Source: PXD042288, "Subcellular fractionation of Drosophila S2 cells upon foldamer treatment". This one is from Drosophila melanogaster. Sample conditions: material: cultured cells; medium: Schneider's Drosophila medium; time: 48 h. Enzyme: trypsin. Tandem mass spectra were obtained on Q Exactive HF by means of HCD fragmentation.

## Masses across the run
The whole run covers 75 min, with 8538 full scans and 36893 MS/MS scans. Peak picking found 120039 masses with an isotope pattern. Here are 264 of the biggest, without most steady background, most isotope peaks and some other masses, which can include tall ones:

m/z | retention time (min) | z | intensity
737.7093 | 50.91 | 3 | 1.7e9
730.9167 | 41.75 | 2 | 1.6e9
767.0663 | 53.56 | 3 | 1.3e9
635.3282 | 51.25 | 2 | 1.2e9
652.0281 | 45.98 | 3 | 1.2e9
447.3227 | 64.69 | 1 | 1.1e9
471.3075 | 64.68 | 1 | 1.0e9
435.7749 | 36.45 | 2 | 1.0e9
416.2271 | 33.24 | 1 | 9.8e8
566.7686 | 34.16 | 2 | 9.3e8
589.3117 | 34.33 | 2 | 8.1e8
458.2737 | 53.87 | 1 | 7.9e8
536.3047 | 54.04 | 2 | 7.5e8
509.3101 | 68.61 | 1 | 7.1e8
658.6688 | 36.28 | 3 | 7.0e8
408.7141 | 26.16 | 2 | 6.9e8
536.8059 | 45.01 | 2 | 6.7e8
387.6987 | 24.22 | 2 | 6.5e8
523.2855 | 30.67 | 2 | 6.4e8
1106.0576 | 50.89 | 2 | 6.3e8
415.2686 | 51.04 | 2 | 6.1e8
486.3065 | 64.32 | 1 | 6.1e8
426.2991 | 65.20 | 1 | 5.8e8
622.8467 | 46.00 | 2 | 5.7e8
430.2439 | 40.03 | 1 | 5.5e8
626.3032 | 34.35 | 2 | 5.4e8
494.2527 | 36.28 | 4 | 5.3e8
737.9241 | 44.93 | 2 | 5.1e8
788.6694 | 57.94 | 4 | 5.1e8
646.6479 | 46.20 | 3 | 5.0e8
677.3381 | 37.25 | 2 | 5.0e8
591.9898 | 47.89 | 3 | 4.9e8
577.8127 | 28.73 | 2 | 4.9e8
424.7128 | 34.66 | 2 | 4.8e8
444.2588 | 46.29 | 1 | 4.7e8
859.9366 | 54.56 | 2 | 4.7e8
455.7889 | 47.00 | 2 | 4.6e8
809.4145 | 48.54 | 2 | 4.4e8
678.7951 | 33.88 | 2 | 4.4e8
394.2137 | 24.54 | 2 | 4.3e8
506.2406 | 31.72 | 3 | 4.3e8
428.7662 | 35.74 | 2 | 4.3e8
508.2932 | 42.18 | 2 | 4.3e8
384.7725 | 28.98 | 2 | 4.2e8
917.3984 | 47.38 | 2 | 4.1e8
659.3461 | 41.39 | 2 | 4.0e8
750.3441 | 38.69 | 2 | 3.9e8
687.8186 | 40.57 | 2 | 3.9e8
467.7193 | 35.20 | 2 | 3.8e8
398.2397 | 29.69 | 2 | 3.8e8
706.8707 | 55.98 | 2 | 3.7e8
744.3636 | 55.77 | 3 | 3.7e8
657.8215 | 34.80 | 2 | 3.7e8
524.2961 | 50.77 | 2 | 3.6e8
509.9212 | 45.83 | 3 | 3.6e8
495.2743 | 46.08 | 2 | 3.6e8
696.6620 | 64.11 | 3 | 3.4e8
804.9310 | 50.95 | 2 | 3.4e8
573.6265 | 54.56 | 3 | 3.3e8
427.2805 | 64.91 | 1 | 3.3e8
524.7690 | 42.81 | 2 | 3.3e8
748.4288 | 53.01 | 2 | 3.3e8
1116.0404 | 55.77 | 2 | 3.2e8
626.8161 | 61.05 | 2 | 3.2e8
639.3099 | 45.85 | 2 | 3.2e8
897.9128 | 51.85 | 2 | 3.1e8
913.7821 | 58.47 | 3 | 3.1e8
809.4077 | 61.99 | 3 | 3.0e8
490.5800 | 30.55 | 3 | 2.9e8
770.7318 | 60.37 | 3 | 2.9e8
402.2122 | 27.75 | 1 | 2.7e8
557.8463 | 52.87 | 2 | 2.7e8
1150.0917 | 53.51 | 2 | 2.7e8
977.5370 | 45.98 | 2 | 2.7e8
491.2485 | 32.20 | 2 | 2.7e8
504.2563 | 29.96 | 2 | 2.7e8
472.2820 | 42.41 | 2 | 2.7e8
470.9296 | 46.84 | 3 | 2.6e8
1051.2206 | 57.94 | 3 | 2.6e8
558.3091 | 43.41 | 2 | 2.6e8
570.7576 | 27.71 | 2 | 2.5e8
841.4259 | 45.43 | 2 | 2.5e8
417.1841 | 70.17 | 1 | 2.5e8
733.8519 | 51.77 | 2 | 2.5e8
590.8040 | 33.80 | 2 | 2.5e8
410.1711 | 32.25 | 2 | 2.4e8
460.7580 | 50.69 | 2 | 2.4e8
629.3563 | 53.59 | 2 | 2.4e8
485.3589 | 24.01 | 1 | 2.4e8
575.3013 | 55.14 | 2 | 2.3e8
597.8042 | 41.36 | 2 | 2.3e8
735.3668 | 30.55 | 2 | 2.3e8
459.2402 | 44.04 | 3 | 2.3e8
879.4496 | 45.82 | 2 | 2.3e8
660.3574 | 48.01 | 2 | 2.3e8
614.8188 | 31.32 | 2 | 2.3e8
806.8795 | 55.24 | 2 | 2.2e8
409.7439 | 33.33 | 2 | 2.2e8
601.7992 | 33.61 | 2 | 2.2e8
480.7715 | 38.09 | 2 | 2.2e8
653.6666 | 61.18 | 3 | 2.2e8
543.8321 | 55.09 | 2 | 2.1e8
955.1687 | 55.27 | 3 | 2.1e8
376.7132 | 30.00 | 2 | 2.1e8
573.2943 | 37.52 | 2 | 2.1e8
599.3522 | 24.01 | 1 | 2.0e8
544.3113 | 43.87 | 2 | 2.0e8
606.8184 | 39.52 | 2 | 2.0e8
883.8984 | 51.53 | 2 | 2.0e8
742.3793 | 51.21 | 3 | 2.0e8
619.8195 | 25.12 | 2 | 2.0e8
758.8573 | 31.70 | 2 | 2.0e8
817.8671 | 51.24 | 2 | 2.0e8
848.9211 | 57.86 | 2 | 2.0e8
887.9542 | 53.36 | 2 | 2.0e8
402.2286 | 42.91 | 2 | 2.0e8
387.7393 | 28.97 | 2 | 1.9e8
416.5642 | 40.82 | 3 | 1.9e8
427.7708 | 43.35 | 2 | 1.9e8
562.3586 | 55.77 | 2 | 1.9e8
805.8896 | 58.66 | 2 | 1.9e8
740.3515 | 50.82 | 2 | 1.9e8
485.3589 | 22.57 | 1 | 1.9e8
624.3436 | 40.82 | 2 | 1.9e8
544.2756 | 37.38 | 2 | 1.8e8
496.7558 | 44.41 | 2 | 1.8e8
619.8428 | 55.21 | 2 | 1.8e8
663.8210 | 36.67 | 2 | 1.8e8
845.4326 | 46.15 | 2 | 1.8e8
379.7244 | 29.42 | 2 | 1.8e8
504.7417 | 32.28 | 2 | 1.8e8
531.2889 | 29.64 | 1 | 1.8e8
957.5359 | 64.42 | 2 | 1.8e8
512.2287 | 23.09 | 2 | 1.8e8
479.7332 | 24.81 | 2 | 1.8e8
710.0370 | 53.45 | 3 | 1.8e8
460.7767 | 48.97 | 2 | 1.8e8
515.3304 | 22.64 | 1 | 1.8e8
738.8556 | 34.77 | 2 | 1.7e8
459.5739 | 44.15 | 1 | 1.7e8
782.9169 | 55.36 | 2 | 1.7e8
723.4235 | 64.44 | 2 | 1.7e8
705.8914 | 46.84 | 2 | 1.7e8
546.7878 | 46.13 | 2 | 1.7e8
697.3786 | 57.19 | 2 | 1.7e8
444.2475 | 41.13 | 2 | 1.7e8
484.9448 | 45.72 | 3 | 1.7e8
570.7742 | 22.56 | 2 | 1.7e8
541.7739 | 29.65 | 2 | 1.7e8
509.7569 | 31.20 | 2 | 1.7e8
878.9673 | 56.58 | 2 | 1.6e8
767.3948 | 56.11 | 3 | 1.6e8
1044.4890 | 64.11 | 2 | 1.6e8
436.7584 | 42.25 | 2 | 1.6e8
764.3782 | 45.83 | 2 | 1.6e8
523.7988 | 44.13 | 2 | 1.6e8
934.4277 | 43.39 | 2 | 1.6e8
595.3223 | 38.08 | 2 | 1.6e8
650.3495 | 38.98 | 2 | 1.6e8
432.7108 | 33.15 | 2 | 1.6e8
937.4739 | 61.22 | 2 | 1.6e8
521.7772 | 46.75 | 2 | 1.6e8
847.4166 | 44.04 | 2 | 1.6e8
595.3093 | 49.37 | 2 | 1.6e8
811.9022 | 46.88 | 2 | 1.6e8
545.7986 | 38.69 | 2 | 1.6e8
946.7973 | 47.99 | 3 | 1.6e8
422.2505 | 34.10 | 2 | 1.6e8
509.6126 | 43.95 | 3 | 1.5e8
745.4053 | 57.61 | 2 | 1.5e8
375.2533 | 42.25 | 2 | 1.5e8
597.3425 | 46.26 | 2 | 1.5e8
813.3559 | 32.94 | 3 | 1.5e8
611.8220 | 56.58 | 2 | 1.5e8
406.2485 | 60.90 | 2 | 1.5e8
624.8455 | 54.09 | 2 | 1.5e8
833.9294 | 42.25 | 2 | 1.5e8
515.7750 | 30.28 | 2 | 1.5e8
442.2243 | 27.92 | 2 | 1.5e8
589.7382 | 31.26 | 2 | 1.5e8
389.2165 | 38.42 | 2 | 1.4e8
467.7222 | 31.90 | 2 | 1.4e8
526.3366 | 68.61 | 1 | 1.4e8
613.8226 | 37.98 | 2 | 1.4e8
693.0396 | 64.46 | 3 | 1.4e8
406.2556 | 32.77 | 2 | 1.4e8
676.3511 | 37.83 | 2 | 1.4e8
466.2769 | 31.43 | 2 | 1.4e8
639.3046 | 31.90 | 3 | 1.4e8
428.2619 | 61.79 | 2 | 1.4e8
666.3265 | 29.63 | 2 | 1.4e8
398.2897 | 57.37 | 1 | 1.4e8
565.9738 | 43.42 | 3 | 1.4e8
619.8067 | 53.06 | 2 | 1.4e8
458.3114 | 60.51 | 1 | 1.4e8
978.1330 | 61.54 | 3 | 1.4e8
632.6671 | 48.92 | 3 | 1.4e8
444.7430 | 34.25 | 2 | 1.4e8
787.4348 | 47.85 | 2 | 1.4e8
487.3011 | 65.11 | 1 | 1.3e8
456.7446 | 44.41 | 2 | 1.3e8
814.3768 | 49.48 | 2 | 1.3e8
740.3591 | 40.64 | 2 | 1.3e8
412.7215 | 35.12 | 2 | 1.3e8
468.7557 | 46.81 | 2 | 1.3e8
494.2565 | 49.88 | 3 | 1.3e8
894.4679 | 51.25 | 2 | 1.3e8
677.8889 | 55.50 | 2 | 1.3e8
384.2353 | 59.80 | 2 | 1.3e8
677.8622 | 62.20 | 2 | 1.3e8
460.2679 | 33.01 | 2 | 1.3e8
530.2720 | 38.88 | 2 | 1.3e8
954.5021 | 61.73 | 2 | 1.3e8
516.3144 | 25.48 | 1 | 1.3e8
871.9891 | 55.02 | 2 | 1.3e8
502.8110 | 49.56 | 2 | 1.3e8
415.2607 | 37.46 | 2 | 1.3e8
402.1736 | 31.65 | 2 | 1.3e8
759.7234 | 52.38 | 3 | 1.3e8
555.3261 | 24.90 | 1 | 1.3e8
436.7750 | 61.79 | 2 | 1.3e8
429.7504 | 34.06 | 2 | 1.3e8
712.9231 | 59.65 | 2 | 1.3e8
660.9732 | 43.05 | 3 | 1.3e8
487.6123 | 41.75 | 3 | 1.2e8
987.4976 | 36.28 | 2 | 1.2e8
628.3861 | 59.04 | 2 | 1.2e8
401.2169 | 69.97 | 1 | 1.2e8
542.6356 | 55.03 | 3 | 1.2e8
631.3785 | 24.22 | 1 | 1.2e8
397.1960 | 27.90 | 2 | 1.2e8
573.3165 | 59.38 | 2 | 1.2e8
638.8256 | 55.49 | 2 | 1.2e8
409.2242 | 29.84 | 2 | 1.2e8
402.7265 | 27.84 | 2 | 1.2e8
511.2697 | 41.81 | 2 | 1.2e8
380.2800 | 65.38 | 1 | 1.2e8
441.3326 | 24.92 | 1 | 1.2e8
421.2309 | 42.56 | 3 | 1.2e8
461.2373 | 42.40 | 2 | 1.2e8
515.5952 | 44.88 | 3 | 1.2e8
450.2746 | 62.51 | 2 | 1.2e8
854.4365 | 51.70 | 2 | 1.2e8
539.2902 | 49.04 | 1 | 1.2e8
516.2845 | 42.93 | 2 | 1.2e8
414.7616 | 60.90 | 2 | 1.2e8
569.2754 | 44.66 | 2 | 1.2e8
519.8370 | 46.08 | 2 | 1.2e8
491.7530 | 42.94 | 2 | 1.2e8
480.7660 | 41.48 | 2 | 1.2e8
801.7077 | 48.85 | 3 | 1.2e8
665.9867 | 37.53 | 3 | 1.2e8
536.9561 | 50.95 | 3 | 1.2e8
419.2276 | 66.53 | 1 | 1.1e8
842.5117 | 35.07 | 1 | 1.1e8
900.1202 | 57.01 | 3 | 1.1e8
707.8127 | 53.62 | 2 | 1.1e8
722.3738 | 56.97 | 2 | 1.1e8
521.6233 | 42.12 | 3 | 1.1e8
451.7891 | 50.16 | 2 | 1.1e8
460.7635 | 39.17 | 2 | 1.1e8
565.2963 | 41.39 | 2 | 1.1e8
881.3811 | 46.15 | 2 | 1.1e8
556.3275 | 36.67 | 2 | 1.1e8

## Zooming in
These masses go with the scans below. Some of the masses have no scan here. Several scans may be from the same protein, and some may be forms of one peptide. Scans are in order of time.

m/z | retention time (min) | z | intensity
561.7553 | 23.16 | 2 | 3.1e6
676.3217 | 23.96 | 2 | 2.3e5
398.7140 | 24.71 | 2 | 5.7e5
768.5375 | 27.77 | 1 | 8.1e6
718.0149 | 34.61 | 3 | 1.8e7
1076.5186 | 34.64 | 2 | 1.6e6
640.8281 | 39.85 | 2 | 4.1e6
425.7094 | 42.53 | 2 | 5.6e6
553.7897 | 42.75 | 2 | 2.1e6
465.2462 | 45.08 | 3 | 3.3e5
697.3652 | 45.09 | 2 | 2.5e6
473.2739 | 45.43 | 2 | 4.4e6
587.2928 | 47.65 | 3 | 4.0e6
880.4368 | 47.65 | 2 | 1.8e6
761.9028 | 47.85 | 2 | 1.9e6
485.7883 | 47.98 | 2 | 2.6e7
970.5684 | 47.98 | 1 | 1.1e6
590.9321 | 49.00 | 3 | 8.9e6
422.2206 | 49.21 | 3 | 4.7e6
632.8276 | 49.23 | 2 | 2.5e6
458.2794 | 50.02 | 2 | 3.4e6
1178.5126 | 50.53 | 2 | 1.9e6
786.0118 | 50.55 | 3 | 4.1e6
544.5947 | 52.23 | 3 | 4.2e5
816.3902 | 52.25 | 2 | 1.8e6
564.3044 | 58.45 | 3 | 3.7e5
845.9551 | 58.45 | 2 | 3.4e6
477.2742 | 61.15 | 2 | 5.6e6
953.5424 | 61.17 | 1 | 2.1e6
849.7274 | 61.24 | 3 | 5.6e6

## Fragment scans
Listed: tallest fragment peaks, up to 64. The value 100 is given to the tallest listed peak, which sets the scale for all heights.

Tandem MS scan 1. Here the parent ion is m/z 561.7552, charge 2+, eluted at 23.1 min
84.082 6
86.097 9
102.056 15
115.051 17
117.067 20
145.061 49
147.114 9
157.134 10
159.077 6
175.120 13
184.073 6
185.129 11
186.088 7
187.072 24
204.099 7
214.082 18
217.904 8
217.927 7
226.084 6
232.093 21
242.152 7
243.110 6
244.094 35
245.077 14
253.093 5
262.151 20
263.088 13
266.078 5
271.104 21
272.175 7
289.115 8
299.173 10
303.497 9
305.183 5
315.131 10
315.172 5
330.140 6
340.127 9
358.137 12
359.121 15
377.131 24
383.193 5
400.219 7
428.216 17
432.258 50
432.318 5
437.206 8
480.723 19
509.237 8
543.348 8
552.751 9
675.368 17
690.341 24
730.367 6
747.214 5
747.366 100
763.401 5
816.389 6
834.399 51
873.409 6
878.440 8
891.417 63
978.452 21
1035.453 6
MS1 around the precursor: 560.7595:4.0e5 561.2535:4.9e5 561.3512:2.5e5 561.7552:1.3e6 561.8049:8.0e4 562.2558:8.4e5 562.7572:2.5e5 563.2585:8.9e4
Peak identities:
- 86.097: Imm-L/I
- 102.056: Imm-E
- 117.067: a2
- 145.061: b2
- 159.077: internal GE-CO
- 175.120: y1
- 187.072: internal GE
- 204.099: a3
- 214.082: b3-H2O
- 232.093: b3
- 262.151: y2
- 271.104: b4-H2O
- 289.115: b4
- 358.137: b5-H2O
- 432.258: y4
- 437.206: y9-H2O^2
- 480.723: y10-H2O^2
- 509.237: y11-H2O^2
- 552.751: prec-H2O^2
- 690.341: y6
- 747.366: y7
- 816.389: y8-H2O
- 834.399: y8
- 873.409: y9-H2O
- 891.417: y9
- 978.452: y10
Shortlist: {"SGSGSGEEGLSR": 0.99}
Protein: Serpin 42Dc, isoform A (Spn42Dc, A1Z6R4)

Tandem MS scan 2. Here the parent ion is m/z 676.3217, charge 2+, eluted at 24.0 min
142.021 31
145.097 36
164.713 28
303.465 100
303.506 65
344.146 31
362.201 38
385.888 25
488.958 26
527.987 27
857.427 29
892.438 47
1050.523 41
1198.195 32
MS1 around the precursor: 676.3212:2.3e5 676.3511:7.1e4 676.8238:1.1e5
Peak identities:
- 145.097: a2
- 362.201: y3
- 892.438: y8
- 1050.523: y10
Shortlist: {"TAESADSSQISQK": 0.90}
Protein: Structural maintenance of chromosomes protein (glu, Q9U6I2)

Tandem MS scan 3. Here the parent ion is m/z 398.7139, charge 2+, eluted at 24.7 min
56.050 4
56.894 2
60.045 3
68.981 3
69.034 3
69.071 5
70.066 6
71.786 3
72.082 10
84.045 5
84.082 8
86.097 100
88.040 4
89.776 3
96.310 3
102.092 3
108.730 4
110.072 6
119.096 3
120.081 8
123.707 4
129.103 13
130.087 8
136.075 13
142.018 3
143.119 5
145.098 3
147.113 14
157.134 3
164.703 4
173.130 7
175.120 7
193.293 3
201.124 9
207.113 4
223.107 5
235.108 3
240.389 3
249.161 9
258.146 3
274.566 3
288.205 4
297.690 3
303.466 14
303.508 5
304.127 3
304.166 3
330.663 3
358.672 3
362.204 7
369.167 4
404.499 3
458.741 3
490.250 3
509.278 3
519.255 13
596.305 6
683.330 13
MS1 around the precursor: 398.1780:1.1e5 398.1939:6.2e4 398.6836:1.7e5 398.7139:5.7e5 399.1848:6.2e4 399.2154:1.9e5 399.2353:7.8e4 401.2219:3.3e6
Peak identities:
- 60.045: a1
- 84.045: Imm-Q-NH3
- 84.082: Imm-K-NH3
- 86.097: Imm-L/I
- 120.081: Imm-F
- 129.103: y1-H2O
- 130.087: y1-NH3
- 147.113: y1
- 173.130: a2
- 201.124: b2
- 207.113: internal SF-CO
- 235.108: internal SF
- 258.146: y2-NH3
- 362.204: y3
- 509.278: y4
- 596.305: y5
Shortlist: {"SLSFSQK": 0.90}
Protein: Tyrosine-protein kinase Fer (FER, P18106)

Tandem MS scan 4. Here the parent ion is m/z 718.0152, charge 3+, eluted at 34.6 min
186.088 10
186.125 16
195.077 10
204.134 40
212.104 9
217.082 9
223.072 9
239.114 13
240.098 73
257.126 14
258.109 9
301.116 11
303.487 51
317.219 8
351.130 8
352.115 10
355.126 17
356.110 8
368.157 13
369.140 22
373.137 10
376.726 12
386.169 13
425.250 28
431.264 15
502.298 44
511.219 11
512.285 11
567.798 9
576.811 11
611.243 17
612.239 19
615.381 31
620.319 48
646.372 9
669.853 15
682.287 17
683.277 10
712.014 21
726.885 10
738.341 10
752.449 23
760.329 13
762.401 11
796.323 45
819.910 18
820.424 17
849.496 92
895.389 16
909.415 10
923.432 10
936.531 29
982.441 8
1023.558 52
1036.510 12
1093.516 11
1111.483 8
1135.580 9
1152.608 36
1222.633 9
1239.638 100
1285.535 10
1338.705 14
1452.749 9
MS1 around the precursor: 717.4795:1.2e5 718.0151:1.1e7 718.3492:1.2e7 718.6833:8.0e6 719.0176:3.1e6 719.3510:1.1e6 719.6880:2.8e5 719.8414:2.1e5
Peak identities:
- 186.088: internal AN
- 186.125: y2-H2O
- 204.134: y2
- 217.082: internal SE
- 239.114: b2-H2O
- 240.098: b2-NH3
- 257.126: b2
- 258.109: internal QE
- 301.116: internal DAN
- 317.219: y3
- 355.126: internal EQD-H2O
- 368.157: b3-H2O
- 369.140: b3-NH3
- 373.137: internal EQD
- 376.726: y7^2
- 386.169: b3
- 425.250: y8^2
- 431.264: y4
- 502.298: y5
- 512.285: y10^2
- 567.798: y11-H2O^2
- 576.811: y11^2
- 611.243: b5-H2O
- 615.381: y6
- 620.319: y12^2
- 646.372: internal PHIANI
- 669.853: y13^2
- 682.287: b6-H2O
- 712.014: prec-H2O^3
- 726.885: y14^2
- 752.449: y7
- 760.329: b14-H2O^2
- 762.401: y15^2
- 796.323: b7-H2O
- 819.910: y16^2
- 849.496: y8
- 895.389: b8-H2O
- 909.415: b17-H2O^2
- 936.531: y9
- 982.441: b9-H2O
- 1023.558: y10
- 1111.483: b10-H2O
- 1135.580: y11-NH3
- 1152.608: y11
- 1239.638: y12
- 1285.535: b12-H2O
- 1338.705: y13
- 1452.749: y14
Shortlist: {"QQEQDANVSESSPHIANIGK": 0.99}
Protein: F-actin-capping protein subunit beta (cpb, P48603)

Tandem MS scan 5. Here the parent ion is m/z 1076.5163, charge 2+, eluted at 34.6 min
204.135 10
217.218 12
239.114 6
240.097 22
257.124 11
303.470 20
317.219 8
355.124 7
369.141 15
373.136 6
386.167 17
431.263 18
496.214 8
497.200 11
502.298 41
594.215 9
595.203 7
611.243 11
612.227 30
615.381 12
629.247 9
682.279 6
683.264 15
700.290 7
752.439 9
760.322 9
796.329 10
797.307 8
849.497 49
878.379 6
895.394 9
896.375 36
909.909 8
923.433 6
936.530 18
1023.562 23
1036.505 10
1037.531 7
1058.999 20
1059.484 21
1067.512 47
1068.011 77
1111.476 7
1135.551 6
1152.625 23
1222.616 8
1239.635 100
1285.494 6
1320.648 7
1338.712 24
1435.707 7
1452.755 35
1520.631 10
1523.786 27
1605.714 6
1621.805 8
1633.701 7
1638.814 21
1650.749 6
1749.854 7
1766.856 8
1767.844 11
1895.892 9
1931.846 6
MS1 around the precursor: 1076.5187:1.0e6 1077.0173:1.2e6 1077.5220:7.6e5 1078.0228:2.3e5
The same neutral mass as scan 4, in a different charge state and at about the same time. The peaks in common include that scan's y6, y7, y8, y9, y10, y12, y13 and y14.
Peak identities:
- 204.135: y2
- 239.114: b2-H2O
- 240.097: b2-NH3
- 257.124: b2
- 317.219: y3
- 355.124: internal EQD-H2O
- 369.141: b3-NH3
- 373.136: internal EQD
- 386.167: b3
- 431.263: y4
- 496.214: b4-H2O
- 497.200: b4-NH3
- 502.298: y5
- 611.243: b5-H2O
- 612.227: b5-NH3
- 615.381: y6
- 629.247: b5
- 682.279: b6-H2O
- 683.264: b6-NH3
- 700.290: b6
- 752.439: y7
- 760.322: b14-H2O^2
- 796.329: b7-H2O
- 797.307: b7-NH3
- 849.497: y8
- 895.394: b8-H2O
- 896.375: b8-NH3
- 909.909: b17-NH3^2
- 936.530: y9
- 1023.562: y10
- 1067.512: prec-H2O^2
- 1068.011: prec-NH3^2
- 1111.476: b10-H2O
- 1222.616: y12-NH3
- 1239.635: y12
- 1338.712: y13
- 1435.707: y14-NH3
- 1452.755: y14
- 1520.631: b14-NH3
- 1523.786: y15
- 1621.805: y16-NH3
- 1633.701: b15-NH3
- 1638.814: y16
- 1650.749: b15
- 1749.854: y17-NH3
- 1766.856: y17
- 1895.892: y18
Shortlist: {"QQEQDANVSESSPHIANIGK": 0.99}
Protein: F-actin-capping protein subunit beta (cpb, P48603)

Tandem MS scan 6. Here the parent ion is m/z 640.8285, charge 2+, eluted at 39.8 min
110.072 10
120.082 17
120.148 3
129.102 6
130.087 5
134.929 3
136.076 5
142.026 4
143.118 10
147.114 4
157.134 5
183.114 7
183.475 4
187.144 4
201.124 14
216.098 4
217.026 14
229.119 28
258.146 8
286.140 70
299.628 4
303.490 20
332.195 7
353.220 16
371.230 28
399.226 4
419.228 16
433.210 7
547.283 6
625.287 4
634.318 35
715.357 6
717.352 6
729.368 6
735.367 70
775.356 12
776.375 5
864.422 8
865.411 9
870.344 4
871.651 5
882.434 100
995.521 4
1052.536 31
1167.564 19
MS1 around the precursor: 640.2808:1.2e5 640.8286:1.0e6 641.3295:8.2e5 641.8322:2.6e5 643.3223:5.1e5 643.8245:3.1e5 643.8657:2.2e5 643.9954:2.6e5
Peak identities:
- 120.082: Imm-F
- 129.102: y1-H2O
- 130.087: y1-NH3
- 147.114: y1
- 201.124: a2
- 216.098: internal SQ
- 229.119: b2
- 258.146: a3
- 286.140: b3
- 332.195: y3
- 371.230: a4
- 399.226: b4
- 419.228: y4
- 433.210: y8-NH3^2
- 547.283: y5
- 634.318: y6
- 717.352: y7-H2O
- 735.367: y7
- 864.422: y8-H2O
- 865.411: y8-NH3
- 882.434: y8
- 995.521: y9
- 1052.536: y10
- 1167.564: y11
Shortlist: {"LDGLFTSQSGQK": 0.99}
Protein: Serpin 42Dc, isoform A (Spn42Dc, A1Z6R4)

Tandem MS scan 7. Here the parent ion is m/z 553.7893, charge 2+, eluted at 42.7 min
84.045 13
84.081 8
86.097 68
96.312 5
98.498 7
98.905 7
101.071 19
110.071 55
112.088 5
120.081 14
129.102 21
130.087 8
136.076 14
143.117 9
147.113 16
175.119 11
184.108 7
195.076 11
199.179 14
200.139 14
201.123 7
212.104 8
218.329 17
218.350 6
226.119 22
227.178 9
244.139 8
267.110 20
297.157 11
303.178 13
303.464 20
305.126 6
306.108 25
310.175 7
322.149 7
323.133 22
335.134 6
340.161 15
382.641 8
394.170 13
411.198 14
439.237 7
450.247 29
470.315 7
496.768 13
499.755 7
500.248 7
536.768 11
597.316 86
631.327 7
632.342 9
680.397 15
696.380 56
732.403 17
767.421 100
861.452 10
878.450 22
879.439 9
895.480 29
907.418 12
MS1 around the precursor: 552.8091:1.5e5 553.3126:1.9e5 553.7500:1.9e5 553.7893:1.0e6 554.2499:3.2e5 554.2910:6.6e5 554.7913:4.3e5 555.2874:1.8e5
Peak identities:
- 84.045: Imm-Q-NH3
- 101.071: Imm-Q
- 112.088: Imm-R-NH3
- 120.081: Imm-F
- 175.119: y1
- 184.108: a2
- 195.076: b2-NH3
- 212.104: b2
- 226.119: internal PQ
- 297.157: internal PQA
- 303.178: y3
- 322.149: b3-H2O
- 323.133: b3-NH3
- 340.161: b3
- 394.170: b4-NH3
- 411.198: b4
- 450.247: y4
- 496.768: y9^2
- 597.316: y5
- 696.380: y6
- 767.421: y7
- 878.450: y8-NH3
- 895.480: y8
Shortlist: {"NPQAVFFAGR": 0.99}
Protein: Serpin 42Dc, isoform A (Spn42Dc, A1Z6R4)

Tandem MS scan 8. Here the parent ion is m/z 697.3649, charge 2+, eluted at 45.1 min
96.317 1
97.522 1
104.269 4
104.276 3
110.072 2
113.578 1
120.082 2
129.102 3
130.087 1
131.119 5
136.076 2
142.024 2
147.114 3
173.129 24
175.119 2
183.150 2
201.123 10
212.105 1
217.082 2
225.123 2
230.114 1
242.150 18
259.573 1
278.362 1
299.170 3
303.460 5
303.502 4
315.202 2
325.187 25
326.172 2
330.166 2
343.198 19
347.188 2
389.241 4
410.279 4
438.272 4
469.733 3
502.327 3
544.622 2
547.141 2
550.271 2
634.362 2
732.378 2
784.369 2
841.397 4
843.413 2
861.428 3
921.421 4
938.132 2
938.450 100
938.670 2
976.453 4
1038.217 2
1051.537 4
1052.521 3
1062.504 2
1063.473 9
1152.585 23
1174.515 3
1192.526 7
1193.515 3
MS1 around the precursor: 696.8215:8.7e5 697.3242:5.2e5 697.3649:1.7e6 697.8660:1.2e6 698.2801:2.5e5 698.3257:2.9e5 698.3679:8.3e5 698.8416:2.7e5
Peak identities:
- 120.082: Imm-F
- 136.076: Imm-Y
- 175.119: y1
- 212.105: internal QT-H2O
- 225.123: b2-NH3
- 230.114: internal QT
- 242.150: b2
- 315.202: a3
- 325.187: b3-H2O
- 326.172: b3-NH3
- 343.198: b3
- 438.272: b4-H2O
- 469.733: y8^2
- 550.271: y4
- 784.369: y6
- 841.397: y7
- 921.421: y8-NH3
- 938.450: y8
- 1051.537: y9
- 1152.585: y10
Shortlist: {"IQTIPGYANNFR": 0.99}
Protein: Phosphate carrier protein, mitochondrial (Mpcp2, Q9XZE4)
Likely co-fragmented peptide: SLESDEDDILEK, 2+, precursor 696.82. Ions: y1 147.114, b2 201.123, b3 330.166, y3 389.241, y4 502.327, y6 732.378, y8 976.453, y10 1192.526

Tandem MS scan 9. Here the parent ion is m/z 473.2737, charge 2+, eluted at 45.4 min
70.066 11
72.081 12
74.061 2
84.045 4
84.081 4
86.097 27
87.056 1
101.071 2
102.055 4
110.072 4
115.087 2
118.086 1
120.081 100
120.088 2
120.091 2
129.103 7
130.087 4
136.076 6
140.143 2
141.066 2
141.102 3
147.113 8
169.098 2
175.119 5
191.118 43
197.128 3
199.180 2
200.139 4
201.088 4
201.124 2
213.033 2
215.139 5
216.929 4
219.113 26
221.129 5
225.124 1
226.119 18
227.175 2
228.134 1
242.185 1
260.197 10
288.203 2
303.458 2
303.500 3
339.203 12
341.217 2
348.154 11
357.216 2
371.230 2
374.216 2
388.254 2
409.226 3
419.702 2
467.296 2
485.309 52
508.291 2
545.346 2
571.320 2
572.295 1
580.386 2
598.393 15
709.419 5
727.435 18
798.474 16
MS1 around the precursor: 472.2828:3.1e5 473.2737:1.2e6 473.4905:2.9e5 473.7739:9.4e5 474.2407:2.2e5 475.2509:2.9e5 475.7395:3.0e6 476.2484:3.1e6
Peak identities:
- 70.066: Imm-P
- 84.045: Imm-E-H2O
- 84.081: Imm-K-NH3
- 86.097: Imm-L/I
- 101.071: Imm-Q
- 102.055: Imm-E
- 120.081: Imm-F
- 129.103: y1-H2O
- 130.087: y1-NH3
- 147.113: y1
- 191.118: a2
- 201.088: internal AE
- 219.113: b2
- 226.119: internal PQ
- 242.185: y2-H2O
- 260.197: y2
- 339.203: internal LPQ
- 348.154: b3
- 371.230: y3-NH3
- 388.254: y3
- 467.296: y4-H2O
- 485.309: y4
- 598.393: y5
- 709.419: y6-H2O
- 727.435: y6
- 798.474: y7
Shortlist: {"FAELPQLK": 0.99}
Protein: Serpin 42Dc, isoform A (Spn42Dc, A1Z6R4)

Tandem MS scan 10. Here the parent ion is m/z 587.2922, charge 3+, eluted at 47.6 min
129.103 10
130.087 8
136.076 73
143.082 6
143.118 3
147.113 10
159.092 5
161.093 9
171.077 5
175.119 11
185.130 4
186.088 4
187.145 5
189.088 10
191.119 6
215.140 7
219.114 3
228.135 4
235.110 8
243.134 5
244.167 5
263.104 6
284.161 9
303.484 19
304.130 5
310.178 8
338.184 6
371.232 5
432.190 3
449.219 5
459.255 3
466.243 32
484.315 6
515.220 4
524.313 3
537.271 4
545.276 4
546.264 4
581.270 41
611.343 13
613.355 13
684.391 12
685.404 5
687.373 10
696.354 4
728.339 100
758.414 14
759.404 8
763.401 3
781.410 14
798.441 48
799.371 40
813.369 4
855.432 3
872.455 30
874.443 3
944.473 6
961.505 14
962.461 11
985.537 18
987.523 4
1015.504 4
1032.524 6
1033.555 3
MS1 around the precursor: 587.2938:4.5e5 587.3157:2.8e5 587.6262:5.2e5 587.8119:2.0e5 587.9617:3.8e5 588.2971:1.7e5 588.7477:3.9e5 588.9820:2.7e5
Peak identities:
- 136.076: Imm-Y
- 175.119: y1
- 186.088: internal AN
- 191.119: internal AF-CO
- 215.140: internal LE-CO
- 219.114: internal AF
- 235.110: internal YA
- 243.134: internal LE
- 263.104: internal FD
- 338.184: y2
- 371.232: b3
- 449.219: y3-NH3
- 466.243: y3
- 484.315: b4
- 581.270: y4
- 613.355: b5
- 684.391: b6
- 728.339: y5
- 781.410: b7-NH3
- 798.441: b7
- 799.371: y6
- 944.473: b8-NH3
- 961.505: b8
- 1015.504: b9-NH3
- 1032.524: b9
Shortlist: {"KLEIEANYAFDQYR": 0.99}
Protein: F-actin-capping protein subunit beta (cpb, P48603)

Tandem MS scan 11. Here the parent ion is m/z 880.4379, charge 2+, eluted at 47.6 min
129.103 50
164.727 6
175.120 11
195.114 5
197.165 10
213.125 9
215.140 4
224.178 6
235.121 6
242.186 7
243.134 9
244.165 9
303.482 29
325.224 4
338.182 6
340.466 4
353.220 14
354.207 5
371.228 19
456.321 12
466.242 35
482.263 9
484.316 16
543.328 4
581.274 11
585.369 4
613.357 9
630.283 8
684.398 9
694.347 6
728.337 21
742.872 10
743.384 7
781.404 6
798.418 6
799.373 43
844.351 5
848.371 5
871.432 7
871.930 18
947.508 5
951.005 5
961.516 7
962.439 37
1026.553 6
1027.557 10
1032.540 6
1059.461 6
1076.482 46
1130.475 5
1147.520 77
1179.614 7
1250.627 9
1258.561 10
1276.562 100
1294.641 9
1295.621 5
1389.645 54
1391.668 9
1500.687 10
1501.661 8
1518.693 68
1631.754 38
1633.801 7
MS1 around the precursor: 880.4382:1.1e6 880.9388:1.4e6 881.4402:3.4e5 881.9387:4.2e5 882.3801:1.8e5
The same neutral mass as scan 10, at another charge and at about the same time. The peaks in common include scan 10's b6, b9, y1, y2, y3, y4, y5 and y6.
Peak identities:
- 175.120: y1
- 215.140: internal LE-CO
- 224.178: b2-H2O
- 242.186: b2
- 243.134: internal LE
- 338.182: y2
- 353.220: b3-H2O
- 354.207: b3-NH3
- 371.228: b3
- 456.321: a4
- 466.242: y3
- 484.316: b4
- 581.274: y4
- 613.357: b5
- 684.398: b6
- 728.337: y5
- 781.404: b7-NH3
- 799.373: y6
- 871.432: prec-H2O^2
- 871.930: prec-NH3^2
- 962.439: y7
- 1032.540: b9
- 1059.461: y8-NH3
- 1076.482: y8
- 1147.520: y9
- 1179.614: b10
- 1258.561: y10-H2O
- 1276.562: y10
- 1294.641: b11
- 1389.645: y11
- 1500.687: y12-H2O
- 1501.661: y12-NH3
- 1518.693: y12
- 1631.754: y13
Shortlist: {"KLEIEANYAFDQYR": 0.99}
Protein: F-actin-capping protein subunit beta (cpb, P48603)

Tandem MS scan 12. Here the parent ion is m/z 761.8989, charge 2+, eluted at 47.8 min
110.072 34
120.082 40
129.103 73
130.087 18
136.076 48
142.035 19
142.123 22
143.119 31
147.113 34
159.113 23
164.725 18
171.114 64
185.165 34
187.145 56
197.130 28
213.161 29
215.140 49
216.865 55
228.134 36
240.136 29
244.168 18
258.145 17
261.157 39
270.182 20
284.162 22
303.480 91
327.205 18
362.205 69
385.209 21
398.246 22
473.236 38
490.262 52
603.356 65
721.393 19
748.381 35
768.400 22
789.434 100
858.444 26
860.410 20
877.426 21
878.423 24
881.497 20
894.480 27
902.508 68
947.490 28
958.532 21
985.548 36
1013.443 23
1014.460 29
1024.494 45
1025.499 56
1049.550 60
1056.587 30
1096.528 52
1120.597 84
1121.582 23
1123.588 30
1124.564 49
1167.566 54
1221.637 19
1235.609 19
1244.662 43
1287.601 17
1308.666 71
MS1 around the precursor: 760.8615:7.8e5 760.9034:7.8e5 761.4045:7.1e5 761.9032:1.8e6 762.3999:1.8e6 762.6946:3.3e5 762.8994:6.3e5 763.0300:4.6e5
Peak identities:
- 129.103: y1-H2O
- 130.087: y1-NH3
- 147.113: y1
- 187.145: a2
- 197.130: b2-H2O
- 215.140: b2
- 261.157: y2
- 284.162: b3-H2O
- 362.205: y3
- 385.209: b4-H2O
- 473.236: y4-NH3
- 490.262: y4
- 603.356: y5
- 789.434: y6
- 902.508: y7
- 985.548: y8-CH4SO
- 1049.550: y8
- 1056.587: y9-CH4SO
- 1120.597: y9
- 1221.637: y10
- 1244.662: y11-CH4SO
- 1308.666: y11
Shortlist: {"LTSTAM(ox)LWLQTNK": 0.99}
Protein: F-actin-capping protein subunit beta (cpb, P48603)
Likely co-fragmented peptide: AVVQVFEGTSGIDAK, 2+, precursor 760.90. Ions: b2 171.114, b3 270.182, y8 748.381, y9 877.426, y10 1024.494

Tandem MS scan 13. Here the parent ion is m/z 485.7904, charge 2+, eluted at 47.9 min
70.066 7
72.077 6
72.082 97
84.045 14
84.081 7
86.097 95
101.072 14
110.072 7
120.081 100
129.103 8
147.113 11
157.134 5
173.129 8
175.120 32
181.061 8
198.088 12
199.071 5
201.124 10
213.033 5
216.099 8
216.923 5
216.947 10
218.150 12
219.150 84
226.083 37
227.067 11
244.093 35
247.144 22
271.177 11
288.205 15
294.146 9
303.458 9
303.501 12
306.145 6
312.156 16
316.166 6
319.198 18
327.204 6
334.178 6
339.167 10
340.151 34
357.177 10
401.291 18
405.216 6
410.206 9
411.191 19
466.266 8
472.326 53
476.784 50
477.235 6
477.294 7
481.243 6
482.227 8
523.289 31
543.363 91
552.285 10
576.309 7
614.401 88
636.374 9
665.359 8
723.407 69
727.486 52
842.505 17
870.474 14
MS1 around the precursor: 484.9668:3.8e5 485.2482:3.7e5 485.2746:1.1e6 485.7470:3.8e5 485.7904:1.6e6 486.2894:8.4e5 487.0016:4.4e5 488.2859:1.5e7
Peak identities:
- 84.045: Imm-Q-NH3
- 86.097: Imm-L/I
- 101.072: a1
- 175.120: y1
- 216.099: a2
- 226.083: b2-H2O
- 227.067: b2-NH3
- 244.093: b2
- 271.177: y2-NH3
- 288.205: y2
- 327.204: internal LAAA
- 339.167: b3-H2O
- 340.151: b3-NH3
- 357.177: b3
- 401.291: y3
- 410.206: b4-H2O
- 411.191: b4-NH3
- 472.326: y4
- 476.784: prec-H2O^2
- 481.243: b5-H2O
- 482.227: b5-NH3
- 543.363: y5
- 552.285: b6-H2O
- 614.401: y6
- 665.359: b7-H2O
- 727.486: y7
- 842.505: y8
Shortlist: {"QDLAAAILR": 0.99}
Protein: F-actin-capping protein subunit beta (cpb, P48603)

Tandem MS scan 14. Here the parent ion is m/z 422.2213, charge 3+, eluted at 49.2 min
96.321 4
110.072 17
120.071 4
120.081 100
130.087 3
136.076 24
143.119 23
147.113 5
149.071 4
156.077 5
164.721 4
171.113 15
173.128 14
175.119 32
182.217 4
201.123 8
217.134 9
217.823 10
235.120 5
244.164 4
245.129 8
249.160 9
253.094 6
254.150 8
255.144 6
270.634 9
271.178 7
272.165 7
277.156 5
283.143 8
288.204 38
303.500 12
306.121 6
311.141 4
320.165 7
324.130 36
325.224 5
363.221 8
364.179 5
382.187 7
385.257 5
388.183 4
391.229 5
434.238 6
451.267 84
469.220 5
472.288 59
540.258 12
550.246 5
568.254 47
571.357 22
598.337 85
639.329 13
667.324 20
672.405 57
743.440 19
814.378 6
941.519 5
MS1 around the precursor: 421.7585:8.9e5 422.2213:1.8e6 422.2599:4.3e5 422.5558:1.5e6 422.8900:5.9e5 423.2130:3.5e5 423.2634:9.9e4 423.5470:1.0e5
Peak identities:
- 110.072: Imm-H
- 120.081: Imm-F
- 136.076: Imm-Y
- 175.119: y1
- 217.134: internal PF-CO
- 235.120: internal HP
- 245.129: internal PF
- 249.160: internal YI-CO
- 253.094: internal DH
- 271.178: y2-NH3
- 277.156: internal YI
- 283.143: internal FY-CO
- 288.204: y2
- 306.121: b3-H2O
- 311.141: internal FY
- 324.130: b3
- 382.187: internal HPF
- 434.238: y3-NH3
- 451.267: y3
- 540.258: a5
- 550.246: b5-H2O
- 568.254: b5
- 598.337: y4
- 639.329: a6
- 667.324: b6
- 814.378: b7
- 941.519: y7
Shortlist: {"ADHPFVFYIR": 0.99}
Protein: Serpin 42Dc, isoform A (Spn42Dc, A1Z6R4)
Likely co-fragmented peptide: VATVSLPR, 2+, precursor 421.76. Ions: b2 171.113, y3 385.257, y4 472.288, y5 571.357, y6 672.405, y7 743.440

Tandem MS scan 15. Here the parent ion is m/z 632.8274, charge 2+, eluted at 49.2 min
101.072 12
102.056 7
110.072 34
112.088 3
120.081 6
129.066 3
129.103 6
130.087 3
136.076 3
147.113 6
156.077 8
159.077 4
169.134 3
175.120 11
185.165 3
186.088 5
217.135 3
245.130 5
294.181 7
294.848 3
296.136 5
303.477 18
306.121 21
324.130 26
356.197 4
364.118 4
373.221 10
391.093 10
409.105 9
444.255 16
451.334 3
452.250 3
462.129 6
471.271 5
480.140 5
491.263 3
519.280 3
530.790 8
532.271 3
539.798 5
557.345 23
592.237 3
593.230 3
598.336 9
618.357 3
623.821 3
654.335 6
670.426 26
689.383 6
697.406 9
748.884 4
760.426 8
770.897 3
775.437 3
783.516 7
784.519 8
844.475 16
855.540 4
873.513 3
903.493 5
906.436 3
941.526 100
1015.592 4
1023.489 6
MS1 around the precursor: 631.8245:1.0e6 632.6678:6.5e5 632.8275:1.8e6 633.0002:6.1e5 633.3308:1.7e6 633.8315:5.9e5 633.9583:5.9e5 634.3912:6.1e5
Same neutral mass as scan 14, at another charge and at about the same time. Recurring here: scan 14's b3, y1, y4 and y7.
Peak identities:
- 110.072: Imm-H
- 112.088: Imm-R-NH3
- 120.081: Imm-F
- 136.076: Imm-Y
- 159.077: a2
- 175.120: y1
- 217.135: internal PF-CO
- 245.130: internal PF
- 296.136: a3
- 306.121: b3-H2O
- 324.130: b3
- 471.271: y7^2
- 539.798: y8^2
- 598.336: y4
- 623.821: prec-H2O^2
- 654.335: internal PFVFY
- 697.406: y5
- 844.475: y6
- 941.526: y7
Shortlist: {"ADHPFVFYIR": 0.99}
Protein: Serpin 42Dc, isoform A (Spn42Dc, A1Z6R4)
Likely co-fragmented peptide: GAGTIDASHAAAIAAVEAATK, 3+, precursor 632.67. Ions: b2 129.066, y1 147.113, b3 186.088, y5 519.280, y7 689.383, y8 760.426, y9 873.513, b12 1023.489

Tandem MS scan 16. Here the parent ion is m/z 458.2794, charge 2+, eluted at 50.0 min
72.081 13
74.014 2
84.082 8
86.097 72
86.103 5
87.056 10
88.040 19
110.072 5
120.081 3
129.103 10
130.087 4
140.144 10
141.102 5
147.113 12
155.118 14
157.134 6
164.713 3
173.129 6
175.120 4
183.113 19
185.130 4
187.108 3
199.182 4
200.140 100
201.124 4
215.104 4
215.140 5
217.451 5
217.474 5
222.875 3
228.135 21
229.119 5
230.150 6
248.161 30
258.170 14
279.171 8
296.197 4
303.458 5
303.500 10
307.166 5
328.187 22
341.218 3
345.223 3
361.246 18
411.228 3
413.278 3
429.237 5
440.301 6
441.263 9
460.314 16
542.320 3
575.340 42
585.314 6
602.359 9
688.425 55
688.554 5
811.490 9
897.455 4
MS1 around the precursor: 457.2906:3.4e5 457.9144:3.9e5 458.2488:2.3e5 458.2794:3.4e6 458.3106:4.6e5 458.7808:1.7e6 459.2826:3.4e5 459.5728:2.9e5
Peak identities:
- 72.081: Imm-V
- 84.082: Imm-K-NH3
- 86.097: Imm-L/I
- 87.056: a1
- 88.040: Imm-D
- 129.103: y1-H2O
- 130.087: y1-NH3
- 147.113: y1
- 187.108: internal DV-CO
- 200.140: a2
- 201.124: internal ID-CO
- 215.104: internal DV
- 215.140: internal IT
- 228.135: b2
- 229.119: internal ID
- 230.150: y2-H2O
- 248.161: y2
- 279.171: y5-H2O^2
- 328.187: internal IDV
- 341.218: b3
- 361.246: y3
- 429.237: internal DVIT
- 460.314: y4
- 575.340: y5
- 688.425: y6
Shortlist: {"NLIDVITK": 0.99}
Protein: Serpin 42Dc, isoform A (Spn42Dc, A1Z6R4)

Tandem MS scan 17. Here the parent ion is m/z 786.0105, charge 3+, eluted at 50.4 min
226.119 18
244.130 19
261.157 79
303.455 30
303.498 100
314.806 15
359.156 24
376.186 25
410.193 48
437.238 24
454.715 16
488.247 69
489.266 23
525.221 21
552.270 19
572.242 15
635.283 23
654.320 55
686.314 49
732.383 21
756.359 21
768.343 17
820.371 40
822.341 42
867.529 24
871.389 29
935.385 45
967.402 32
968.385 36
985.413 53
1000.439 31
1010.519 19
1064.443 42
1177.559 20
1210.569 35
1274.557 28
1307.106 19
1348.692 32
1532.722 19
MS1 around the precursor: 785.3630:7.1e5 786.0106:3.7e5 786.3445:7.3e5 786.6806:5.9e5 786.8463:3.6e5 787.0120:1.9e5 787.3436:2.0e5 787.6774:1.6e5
Peak identities:
- 437.238: internal PPLE
- 488.247: y4
- 552.270: internal PPLED
- 572.242: b5
- 635.283: y5
- 654.320: y12-CH4SO^2
- 686.314: y12^2
- 756.359: y7-CH4SO
- 820.371: y7
- 822.341: b7
- 871.389: y8-CH4SO
- 935.385: y8
- 967.402: b8-H2O
- 968.385: b8-NH3
- 985.413: b8
- 1000.439: y9-CH4SO
- 1064.443: y9
- 1210.569: y11-CH4SO
- 1274.557: y11
Shortlist: {"SPWSNSYYPPLEDGQM(ox)PSER": 0.90}
Protein: F-actin-capping protein subunit beta (cpb, P48603)

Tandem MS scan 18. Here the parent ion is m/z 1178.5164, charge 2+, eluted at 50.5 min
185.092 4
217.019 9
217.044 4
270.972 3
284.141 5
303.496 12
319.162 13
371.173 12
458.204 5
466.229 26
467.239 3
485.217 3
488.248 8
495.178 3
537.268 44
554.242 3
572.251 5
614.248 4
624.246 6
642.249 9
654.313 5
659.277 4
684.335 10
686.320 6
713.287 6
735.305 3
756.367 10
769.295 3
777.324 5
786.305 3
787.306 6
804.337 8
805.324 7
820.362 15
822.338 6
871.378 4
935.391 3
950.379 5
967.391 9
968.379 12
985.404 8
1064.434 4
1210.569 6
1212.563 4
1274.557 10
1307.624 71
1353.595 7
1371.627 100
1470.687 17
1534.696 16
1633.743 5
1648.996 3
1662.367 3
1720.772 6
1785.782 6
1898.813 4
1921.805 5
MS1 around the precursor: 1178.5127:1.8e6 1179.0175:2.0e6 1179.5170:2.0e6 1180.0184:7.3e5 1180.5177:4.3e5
The same neutral mass as scan 17, at another charge and at about the same time. The peaks in common include that scan's b7, b8, y4, y7, y8, y9, y11 and y12^2.
Peak identities:
- 185.092: b2
- 284.141: internal PW
- 371.173: b3
- 458.204: b4
- 485.217: internal PWSN
- 488.248: y4
- 554.242: b5-H2O
- 572.251: b5
- 642.249: b6-NH3
- 654.313: y12-CH4SO^2
- 659.277: b6
- 686.320: y12^2
- 756.367: y7-CH4SO
- 804.337: b7-H2O
- 805.324: b7-NH3
- 820.362: y7
- 822.338: b7
- 935.391: y8
- 967.391: b8-H2O
- 968.379: b8-NH3
- 985.404: b8
- 1064.434: y9
- 1210.569: y11-CH4SO
- 1274.557: y11
- 1307.624: y12-CH4SO
- 1353.595: y12-H2O
- 1371.627: y12
- 1470.687: y13-CH4SO
- 1534.696: y13
- 1633.743: y14-CH4SO
- 1898.813: y16
Shortlist: {"SPWSNSYYPPLEDGQM(ox)PSER": 0.99}
Protein: F-actin-capping protein subunit beta (cpb, P48603)

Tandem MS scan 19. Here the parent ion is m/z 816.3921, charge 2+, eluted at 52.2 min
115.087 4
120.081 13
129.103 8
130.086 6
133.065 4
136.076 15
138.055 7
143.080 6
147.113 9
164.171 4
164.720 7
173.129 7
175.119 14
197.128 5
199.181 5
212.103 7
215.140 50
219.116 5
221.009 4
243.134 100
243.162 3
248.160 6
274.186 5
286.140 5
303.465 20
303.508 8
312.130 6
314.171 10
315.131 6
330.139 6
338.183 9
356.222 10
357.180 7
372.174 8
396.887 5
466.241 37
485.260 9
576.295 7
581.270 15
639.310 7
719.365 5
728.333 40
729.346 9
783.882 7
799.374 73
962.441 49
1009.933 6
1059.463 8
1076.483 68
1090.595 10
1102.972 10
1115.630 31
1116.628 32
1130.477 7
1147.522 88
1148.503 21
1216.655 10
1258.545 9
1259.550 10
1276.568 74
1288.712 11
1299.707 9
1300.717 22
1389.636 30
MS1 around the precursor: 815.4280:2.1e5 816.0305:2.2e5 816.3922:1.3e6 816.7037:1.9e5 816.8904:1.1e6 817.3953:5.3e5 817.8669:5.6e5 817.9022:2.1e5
Against scan 10, the neutral mass is about 128.09 Da lighter. The peaks in common include scan 10's y1, y2, y3, y4, y5 and y6. Shifted by that mass: scan 10's b4 to 356.222 (b3 here), b5 to 485.260 (b4 here).
Peak identities:
- 120.081: Imm-F
- 136.076: Imm-Y
- 175.119: y1
- 215.140: a2
- 219.116: internal AF
- 243.134: b2
- 314.171: internal IEA
- 315.131: internal EAN
- 338.183: y2
- 356.222: b3
- 466.241: y3
- 485.260: b4
- 581.270: y4
- 728.333: y5
- 799.374: y6
- 962.441: y7
- 1059.463: y8-NH3
- 1076.483: y8
- 1130.477: y9-NH3
- 1147.522: y9
- 1258.545: y10-H2O
- 1259.550: y10-NH3
- 1276.568: y10
- 1389.636: y11
Shortlist: {"LEIEANYAFDQYR": 0.99}
Protein: F-actin-capping protein subunit beta (cpb, P48603)

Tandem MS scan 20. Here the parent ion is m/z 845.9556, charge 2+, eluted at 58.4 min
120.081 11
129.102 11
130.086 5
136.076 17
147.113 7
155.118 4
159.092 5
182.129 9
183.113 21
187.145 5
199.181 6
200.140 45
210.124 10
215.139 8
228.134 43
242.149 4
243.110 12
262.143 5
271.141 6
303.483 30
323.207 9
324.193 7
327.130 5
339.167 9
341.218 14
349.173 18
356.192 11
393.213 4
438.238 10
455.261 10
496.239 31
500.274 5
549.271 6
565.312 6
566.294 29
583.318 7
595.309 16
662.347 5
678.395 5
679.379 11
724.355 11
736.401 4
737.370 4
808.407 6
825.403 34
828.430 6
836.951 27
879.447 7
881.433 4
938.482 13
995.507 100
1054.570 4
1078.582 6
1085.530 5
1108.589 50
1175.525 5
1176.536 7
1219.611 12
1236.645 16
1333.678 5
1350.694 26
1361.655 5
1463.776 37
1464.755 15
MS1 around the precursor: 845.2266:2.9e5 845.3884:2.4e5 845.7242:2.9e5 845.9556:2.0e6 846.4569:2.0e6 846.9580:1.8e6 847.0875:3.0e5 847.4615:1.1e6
Peak identities:
- 120.081: Imm-F
- 129.102: y1-H2O
- 130.086: y1-NH3
- 147.113: y1
- 187.145: internal IT-CO
- 200.140: a2
- 210.124: b2-H2O
- 215.139: internal IT
- 228.134: b2
- 242.149: internal QL
- 243.110: internal NQ
- 262.143: y2
- 323.207: b3-H2O
- 324.193: b3-NH3
- 341.218: b3
- 349.173: y3
- 356.192: internal LNQ
- 438.238: b4-NH3
- 455.261: b4
- 496.239: y4
- 565.312: b5-H2O
- 566.294: b5-NH3
- 583.318: b5
- 595.309: y5
- 678.395: b6-H2O
- 679.379: b6-NH3
- 724.355: y6
- 736.401: b7-NH3
- 825.403: y7
- 836.951: prec-H2O^2
- 938.482: y8
- 995.507: y9
- 1078.582: b10-H2O
- 1108.589: y10
- 1219.611: y11-NH3
- 1236.645: y11
- 1333.678: y12-NH3
- 1350.694: y12
- 1463.776: y13
Shortlist: {"QVLNQLGITEVFSDK": 0.99}
Protein: Serpin 42Dc, isoform A (Spn42Dc, A1Z6R4)

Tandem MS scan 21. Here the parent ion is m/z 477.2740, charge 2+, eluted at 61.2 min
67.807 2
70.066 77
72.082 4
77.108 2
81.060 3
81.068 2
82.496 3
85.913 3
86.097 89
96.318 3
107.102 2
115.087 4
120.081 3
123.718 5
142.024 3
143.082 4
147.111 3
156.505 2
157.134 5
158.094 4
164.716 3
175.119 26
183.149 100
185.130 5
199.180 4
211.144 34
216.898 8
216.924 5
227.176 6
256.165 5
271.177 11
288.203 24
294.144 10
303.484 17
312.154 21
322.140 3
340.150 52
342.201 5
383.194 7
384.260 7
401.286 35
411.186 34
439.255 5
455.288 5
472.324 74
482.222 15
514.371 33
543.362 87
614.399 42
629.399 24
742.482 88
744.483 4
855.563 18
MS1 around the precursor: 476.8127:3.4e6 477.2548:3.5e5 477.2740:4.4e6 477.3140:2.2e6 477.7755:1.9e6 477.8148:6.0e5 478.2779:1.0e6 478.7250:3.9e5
Compared with scan 13, this peptide measures about 17.03 Da lighter. Recurring here: that scan's y1, y2, y3, y4, y5 and y6. Moved by the same mass: scan 13's b3 to 340.150.
Peak identities:
- 86.097: Imm-L/I
- 115.087: internal AA-CO
- 143.082: internal AA
- 157.134: internal LA-CO
- 158.094: y1-NH3
- 175.119: y1
- 185.130: internal LA
- 199.180: internal IL-CO
- 227.176: internal IL
- 256.165: internal LAA
- 271.177: y2-NH3
- 288.203: y2
- 312.154: a3
- 322.140: b3-H2O
- 340.150: b3
- 383.194: a4
- 384.260: y3-NH3
- 401.286: y3
- 411.186: b4
- 472.324: y4
- 482.222: b5
- 543.362: y5
- 614.399: y6
Shortlist: {"(pyro)-QDLAAAILR": 0.99}
Protein: F-actin-capping protein subunit beta (cpb, P48603)

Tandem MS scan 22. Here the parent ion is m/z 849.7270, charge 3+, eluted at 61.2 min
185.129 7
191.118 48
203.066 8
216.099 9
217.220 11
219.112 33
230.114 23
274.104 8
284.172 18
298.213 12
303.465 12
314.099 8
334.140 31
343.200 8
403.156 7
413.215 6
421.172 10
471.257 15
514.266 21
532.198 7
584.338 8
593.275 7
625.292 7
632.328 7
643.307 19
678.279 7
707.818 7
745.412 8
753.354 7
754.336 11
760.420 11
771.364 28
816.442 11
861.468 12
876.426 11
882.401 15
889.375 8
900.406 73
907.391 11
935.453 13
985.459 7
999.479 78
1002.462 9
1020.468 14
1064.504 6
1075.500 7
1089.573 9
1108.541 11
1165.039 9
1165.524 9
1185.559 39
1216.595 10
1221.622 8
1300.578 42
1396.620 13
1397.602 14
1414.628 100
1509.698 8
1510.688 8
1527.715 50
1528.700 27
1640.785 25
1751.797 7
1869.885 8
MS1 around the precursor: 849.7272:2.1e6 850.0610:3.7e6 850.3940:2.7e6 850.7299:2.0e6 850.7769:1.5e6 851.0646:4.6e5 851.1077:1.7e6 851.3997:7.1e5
Peak identities:
- 191.118: a2
- 203.066: internal DS
- 219.112: b2
- 230.114: internal TQ
- 274.104: internal ADS
- 284.172: y2
- 334.140: b3
- 343.200: internal TQL
- 403.156: b4-H2O
- 413.215: y3
- 421.172: b4
- 514.266: y4
- 532.198: b5-H2O
- 593.275: y9^2
- 625.292: y5-H2O
- 643.307: y5
- 678.279: b7
- 707.818: y11^2
- 753.354: y6-H2O
- 754.336: y6-NH3
- 771.364: y6
- 876.426: y14-NH3^2
- 882.401: y7-H2O
- 889.375: b9-H2O
- 900.406: y7
- 907.391: b9
- 935.453: y15^2
- 999.479: y8
- 1002.462: b10-H2O
- 1020.468: b10
- 1165.039: y20^2
- 1185.559: y9
- 1300.578: y10
- 1396.620: y11-H2O
- 1397.602: y11-NH3
- 1414.628: y11
- 1509.698: y12-H2O
- 1510.688: y12-NH3
- 1527.715: y12
- 1640.785: y13
- 1751.797: y14-NH3
- 1869.885: y15
Shortlist: {"FADSEGATQLINDWVEQETEHK": 0.99}
Protein: Serpin 42Dc, isoform A (Spn42Dc, A1Z6R4)
Likely co-fragmented peptide: TNFEATHPPILIDNGLAILENEK, 3+, precursor 850.44. Ions: b2 216.099, y5 632.328, y6 745.412, y7 816.442, b10 1108.541, b11 1221.622

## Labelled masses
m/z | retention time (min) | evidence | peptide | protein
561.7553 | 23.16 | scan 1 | SGSGSGEEGLSR | Spn42Dc
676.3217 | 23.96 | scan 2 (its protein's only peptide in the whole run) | TAESADSSQISQK | glu (rests on one peptide)
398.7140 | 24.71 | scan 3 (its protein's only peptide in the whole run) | SLSFSQK | FER (rests on one peptide)
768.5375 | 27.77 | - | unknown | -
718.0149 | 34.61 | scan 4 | QQEQDANVSESSPHIANIGK | cpb
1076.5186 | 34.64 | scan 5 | QQEQDANVSESSPHIANIGK | cpb
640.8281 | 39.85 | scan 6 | LDGLFTSQSGQK | Spn42Dc
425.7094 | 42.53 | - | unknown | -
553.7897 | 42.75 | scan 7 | NPQAVFFAGR | Spn42Dc
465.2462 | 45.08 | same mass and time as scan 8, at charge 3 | IQTIPGYANNFR | Mpcp2
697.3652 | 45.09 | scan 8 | IQTIPGYANNFR | Mpcp2
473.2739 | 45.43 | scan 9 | FAELPQLK | Spn42Dc
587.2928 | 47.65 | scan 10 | KLEIEANYAFDQYR | cpb
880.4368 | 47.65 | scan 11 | KLEIEANYAFDQYR | cpb
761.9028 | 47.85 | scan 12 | LTSTAM(ox)LWLQTNK | cpb
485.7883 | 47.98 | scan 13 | QDLAAAILR | cpb
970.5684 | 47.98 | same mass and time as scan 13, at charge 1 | QDLAAAILR | cpb
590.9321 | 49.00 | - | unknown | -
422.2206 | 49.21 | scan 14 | ADHPFVFYIR | Spn42Dc
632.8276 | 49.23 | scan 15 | ADHPFVFYIR | Spn42Dc
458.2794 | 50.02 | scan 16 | NLIDVITK | Spn42Dc
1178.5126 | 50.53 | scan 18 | SPWSNSYYPPLEDGQM(ox)PSER | cpb
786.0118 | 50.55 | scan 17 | SPWSNSYYPPLEDGQM(ox)PSER | cpb
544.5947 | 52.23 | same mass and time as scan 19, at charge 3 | LEIEANYAFDQYR | cpb
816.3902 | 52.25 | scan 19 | LEIEANYAFDQYR | cpb
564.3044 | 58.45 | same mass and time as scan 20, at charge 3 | QVLNQLGITEVFSDK | Spn42Dc
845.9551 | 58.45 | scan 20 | QVLNQLGITEVFSDK | Spn42Dc
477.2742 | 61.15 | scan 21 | (pyro)-QDLAAAILR | cpb
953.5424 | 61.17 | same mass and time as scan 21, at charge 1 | (pyro)-QDLAAAILR | cpb
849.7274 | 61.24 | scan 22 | FADSEGATQLINDWVEQETEHK | Spn42Dc

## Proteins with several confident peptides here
- Scans 1, 6, 7, 9, 14, 15, 16, 20 and 22: 8 peptides of Serpin 42Dc, isoform A (Spn42Dc, A1Z6R4). These scans cover residues 14-21, 130-151, 214-221, 288-302, 305-316, 357-376 and 382-393 of its 403 residues.
- Scans 4, 5, 10, 11, 12, 13, 17, 18, 19 and 21: 6 peptides of F-actin-capping protein subunit beta (cpb, P48603). These scans cover residues 73-92, 95-108, 169-181, 196-215 and 260-268 of its 276 residues.